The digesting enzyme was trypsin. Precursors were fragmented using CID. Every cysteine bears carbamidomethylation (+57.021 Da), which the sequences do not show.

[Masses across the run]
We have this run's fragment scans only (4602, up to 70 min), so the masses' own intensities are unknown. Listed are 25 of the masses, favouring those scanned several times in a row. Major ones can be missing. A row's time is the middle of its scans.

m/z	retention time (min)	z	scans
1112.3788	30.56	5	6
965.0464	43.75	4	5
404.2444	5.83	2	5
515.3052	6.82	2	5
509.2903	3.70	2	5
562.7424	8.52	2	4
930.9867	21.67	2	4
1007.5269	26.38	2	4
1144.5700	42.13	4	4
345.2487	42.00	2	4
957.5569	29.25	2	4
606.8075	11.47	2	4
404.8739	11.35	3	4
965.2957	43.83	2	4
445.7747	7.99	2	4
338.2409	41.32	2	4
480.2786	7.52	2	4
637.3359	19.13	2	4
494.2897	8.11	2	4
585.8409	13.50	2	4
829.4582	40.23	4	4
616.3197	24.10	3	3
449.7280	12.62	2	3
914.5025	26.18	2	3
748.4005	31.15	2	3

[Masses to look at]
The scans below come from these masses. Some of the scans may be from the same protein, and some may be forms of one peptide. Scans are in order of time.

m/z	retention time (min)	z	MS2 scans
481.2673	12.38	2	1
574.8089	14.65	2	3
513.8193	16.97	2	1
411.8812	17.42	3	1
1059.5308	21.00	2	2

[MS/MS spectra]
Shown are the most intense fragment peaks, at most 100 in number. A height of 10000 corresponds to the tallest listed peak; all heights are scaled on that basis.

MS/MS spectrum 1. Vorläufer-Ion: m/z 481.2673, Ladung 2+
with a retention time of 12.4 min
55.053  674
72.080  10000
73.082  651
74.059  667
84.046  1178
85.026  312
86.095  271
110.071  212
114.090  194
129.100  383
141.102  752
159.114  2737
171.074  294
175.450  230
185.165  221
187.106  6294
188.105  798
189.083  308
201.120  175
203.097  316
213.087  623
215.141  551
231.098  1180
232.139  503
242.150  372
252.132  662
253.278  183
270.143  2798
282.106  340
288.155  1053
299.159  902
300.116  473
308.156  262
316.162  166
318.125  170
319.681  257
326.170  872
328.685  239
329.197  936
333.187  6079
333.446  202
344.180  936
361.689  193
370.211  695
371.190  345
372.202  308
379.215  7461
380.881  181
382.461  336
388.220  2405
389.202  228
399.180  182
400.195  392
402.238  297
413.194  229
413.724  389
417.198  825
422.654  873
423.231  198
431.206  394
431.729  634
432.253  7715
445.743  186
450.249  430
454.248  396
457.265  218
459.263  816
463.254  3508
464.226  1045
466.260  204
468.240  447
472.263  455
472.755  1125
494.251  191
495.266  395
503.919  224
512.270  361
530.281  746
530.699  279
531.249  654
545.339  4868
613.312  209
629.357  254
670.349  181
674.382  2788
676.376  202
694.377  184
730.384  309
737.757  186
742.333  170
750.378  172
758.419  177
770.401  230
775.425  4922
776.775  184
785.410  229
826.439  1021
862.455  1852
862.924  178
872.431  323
Ion assignments: 232.139 y2; 333.187 y3; 432.253 y4; 545.339 y5; 674.382 y6; 775.425 y7; 388.220 y7 2+; 862.455 y8; 431.729 y8 2+; 187.106 b2; 288.155 b3; 417.198 b4; 530.281 b5; 629.357 b6; 730.384 b7; 316.162 y3-NH3; 328.685 y6-H2O 2+; 758.419 y7-NH3; 379.215 y7-H2O 2+; 270.143 b3-H2O; 399.180 b4-H2O; 512.270 b5-H2O; 159.114 a2; 389.202 a4; 472.263 precursor-H2O 2+; 472.755 precursor-NH3 2+; 213.087 internal TE-H2O; 231.098 internal TE; 326.170 internal TEL-H2O; 344.180 internal TEL; 72.080 Imm-V; 74.059 Imm-T; 86.095 Imm-L/I; 73.082 Imm-V 13C
Proposed peptide: VSTELVTGR [0.99]

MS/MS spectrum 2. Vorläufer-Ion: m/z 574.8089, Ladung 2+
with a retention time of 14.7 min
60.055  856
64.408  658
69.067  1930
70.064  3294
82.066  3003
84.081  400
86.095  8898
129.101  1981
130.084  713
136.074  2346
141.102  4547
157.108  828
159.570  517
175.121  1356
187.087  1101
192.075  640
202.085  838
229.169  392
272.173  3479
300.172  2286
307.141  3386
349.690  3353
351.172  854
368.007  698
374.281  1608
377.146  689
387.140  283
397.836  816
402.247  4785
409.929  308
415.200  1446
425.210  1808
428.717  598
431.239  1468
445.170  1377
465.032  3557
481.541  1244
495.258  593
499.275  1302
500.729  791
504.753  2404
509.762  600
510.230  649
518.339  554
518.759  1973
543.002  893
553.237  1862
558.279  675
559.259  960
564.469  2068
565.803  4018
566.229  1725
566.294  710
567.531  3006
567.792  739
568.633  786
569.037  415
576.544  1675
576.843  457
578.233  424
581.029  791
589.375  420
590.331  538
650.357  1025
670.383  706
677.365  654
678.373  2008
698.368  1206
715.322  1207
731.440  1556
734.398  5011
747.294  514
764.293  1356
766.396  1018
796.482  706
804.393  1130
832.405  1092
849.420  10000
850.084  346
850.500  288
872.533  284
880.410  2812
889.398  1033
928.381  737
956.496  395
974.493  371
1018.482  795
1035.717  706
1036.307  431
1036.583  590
Ion assignments: 175.121 y1; 431.239 y3; 734.398 y5; 849.420 y6; 300.172 b2; 415.200 b3; 974.493 b7; 157.108 y1-H2O; 832.405 y6-NH3; 1018.482 y7-NH3; 351.172 b5-NH3 2+; 956.496 b7-H2O; 272.173 a2; 565.803 precursor-H2O 2+; 566.294 precursor-NH3 2+; 86.095 Imm-L/I
Proposed peptide: IWDFRQQR [0.60]; else another sequence or form [0.40]

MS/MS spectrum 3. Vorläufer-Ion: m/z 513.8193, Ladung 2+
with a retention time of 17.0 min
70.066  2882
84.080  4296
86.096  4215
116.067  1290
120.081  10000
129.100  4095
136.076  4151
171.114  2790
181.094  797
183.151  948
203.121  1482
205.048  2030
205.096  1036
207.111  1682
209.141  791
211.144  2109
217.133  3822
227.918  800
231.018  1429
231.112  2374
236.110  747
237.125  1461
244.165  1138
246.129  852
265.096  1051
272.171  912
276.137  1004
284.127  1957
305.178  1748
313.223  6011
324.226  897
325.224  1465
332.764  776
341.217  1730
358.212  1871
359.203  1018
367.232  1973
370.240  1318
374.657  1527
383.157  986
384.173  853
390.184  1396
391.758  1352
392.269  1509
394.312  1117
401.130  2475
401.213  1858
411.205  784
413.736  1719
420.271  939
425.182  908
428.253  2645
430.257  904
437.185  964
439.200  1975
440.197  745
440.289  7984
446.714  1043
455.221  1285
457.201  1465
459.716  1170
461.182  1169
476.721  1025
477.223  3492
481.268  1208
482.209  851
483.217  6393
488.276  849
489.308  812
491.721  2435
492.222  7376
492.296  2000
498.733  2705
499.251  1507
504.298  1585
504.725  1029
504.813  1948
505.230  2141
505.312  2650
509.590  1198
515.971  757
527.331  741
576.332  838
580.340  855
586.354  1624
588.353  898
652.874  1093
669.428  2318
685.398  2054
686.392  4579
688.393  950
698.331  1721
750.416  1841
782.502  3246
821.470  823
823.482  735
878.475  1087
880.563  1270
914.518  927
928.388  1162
Ion assignments: 244.165 y2; 341.217 y3; 428.253 y4; 669.428 y6; 782.502 y7; 391.758 y7 2+; 440.289 y8 2+; 358.212 b3; 129.100 y1-H2O; 217.133 a2; 504.813 precursor-H2O 2+; 505.312 precursor-NH3 2+; 324.226 internal PLL; 70.066 Imm-P; 84.080 Imm-K-NH3; 86.096 Imm-L/I; 120.081 Imm-F
Proposed peptide: FPLLKSPPK [0.60]; else FPLLKPSPK [0.35]

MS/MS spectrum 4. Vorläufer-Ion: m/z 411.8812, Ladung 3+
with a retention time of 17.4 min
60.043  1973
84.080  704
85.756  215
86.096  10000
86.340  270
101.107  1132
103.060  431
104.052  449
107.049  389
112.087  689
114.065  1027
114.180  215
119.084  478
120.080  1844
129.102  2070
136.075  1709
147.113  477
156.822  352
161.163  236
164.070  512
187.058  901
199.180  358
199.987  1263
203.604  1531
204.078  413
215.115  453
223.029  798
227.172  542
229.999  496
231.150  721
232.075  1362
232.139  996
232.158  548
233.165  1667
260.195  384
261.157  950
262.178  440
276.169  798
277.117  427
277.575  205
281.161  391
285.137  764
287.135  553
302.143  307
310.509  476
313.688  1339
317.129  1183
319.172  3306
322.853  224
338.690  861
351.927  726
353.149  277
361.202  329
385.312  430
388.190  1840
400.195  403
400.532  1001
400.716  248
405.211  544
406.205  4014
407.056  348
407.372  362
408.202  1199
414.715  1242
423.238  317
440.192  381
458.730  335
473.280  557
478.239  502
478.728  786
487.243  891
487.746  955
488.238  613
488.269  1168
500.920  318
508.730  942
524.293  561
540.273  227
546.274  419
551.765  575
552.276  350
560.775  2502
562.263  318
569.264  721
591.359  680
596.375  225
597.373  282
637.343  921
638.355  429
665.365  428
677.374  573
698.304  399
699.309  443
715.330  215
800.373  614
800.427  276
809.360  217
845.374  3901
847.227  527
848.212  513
Ion assignments: 232.139 y2; 319.172 y3; 406.205 y4; 203.604 y4 2+; 569.264 y5; 285.137 y5 2+; 698.304 y6; 845.374 y7; 487.243 y8 2+; 560.775 y9 2+; 261.157 b2; 665.365 b5; 414.715 b6 2+; 215.115 y2-NH3; 302.143 y3-NH3; 388.190 y4-H2O; 478.239 y8-H2O 2+; 478.728 y8-NH3 2+; 551.765 y9-H2O 2+; 233.165 a2; 276.169 internal FK; 277.117 internal FE; 405.211 internal KFE; 423.238 internal FKF; 552.276 internal FKFE; 60.043 Imm-S; 84.080 Imm-K-NH3; 86.096 Imm-L/I; 101.107 Imm-K; 112.087 Imm-R-NH3; 120.080 Imm-F; 136.075 Imm-Y; 487.746 y8 2+ 13C
Proposed peptide: LFKFEYSSGR [0.99]

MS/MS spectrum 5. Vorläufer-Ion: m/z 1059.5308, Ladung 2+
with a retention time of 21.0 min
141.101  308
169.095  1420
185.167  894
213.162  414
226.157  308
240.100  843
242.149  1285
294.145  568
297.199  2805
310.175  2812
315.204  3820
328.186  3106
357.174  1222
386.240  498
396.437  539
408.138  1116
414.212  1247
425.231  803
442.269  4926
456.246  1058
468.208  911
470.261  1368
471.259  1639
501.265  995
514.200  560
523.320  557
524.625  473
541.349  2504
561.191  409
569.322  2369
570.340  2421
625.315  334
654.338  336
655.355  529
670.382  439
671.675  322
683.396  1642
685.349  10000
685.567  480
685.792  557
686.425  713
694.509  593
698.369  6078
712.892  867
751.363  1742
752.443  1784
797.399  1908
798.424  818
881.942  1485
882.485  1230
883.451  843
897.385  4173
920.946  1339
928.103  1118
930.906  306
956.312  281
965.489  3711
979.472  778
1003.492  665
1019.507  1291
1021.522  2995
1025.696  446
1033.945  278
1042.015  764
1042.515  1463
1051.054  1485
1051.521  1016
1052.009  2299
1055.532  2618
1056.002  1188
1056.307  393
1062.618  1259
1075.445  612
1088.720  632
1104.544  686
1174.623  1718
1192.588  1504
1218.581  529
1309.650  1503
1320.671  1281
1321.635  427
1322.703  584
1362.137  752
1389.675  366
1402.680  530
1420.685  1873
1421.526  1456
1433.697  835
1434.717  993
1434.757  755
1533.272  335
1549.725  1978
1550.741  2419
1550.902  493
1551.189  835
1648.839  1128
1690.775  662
Ion assignments: 315.204 y3; 386.240 y4; 501.265 y5; 685.349 y7; 798.424 y8; 1055.532 y10; 1218.581 y11; 1420.685 y13; 1549.725 y14; 1648.839 y15; 242.149 b2; 357.174 b3; 470.261 b4; 569.322 b5; 698.369 b6; 1192.588 b10; 1433.697 b12; 1402.680 y13-H2O; 883.451 b8-NH3; 328.186 internal DLV; 456.246 internal QDLV; 468.208 internal PSDAP; 1550.741 y14 13C
Proposed peptide: LQDLVETTYEQLPSDAPAK [0.99]

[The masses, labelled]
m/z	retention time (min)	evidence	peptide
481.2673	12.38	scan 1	VSTELVTGR
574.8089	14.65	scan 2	IWDFRQQR (uncertain)
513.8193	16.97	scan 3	FPLLKSPPK (uncertain)
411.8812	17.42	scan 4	LFKFEYSSGR
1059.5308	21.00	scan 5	LQDLVETTYEQLPSDAPAK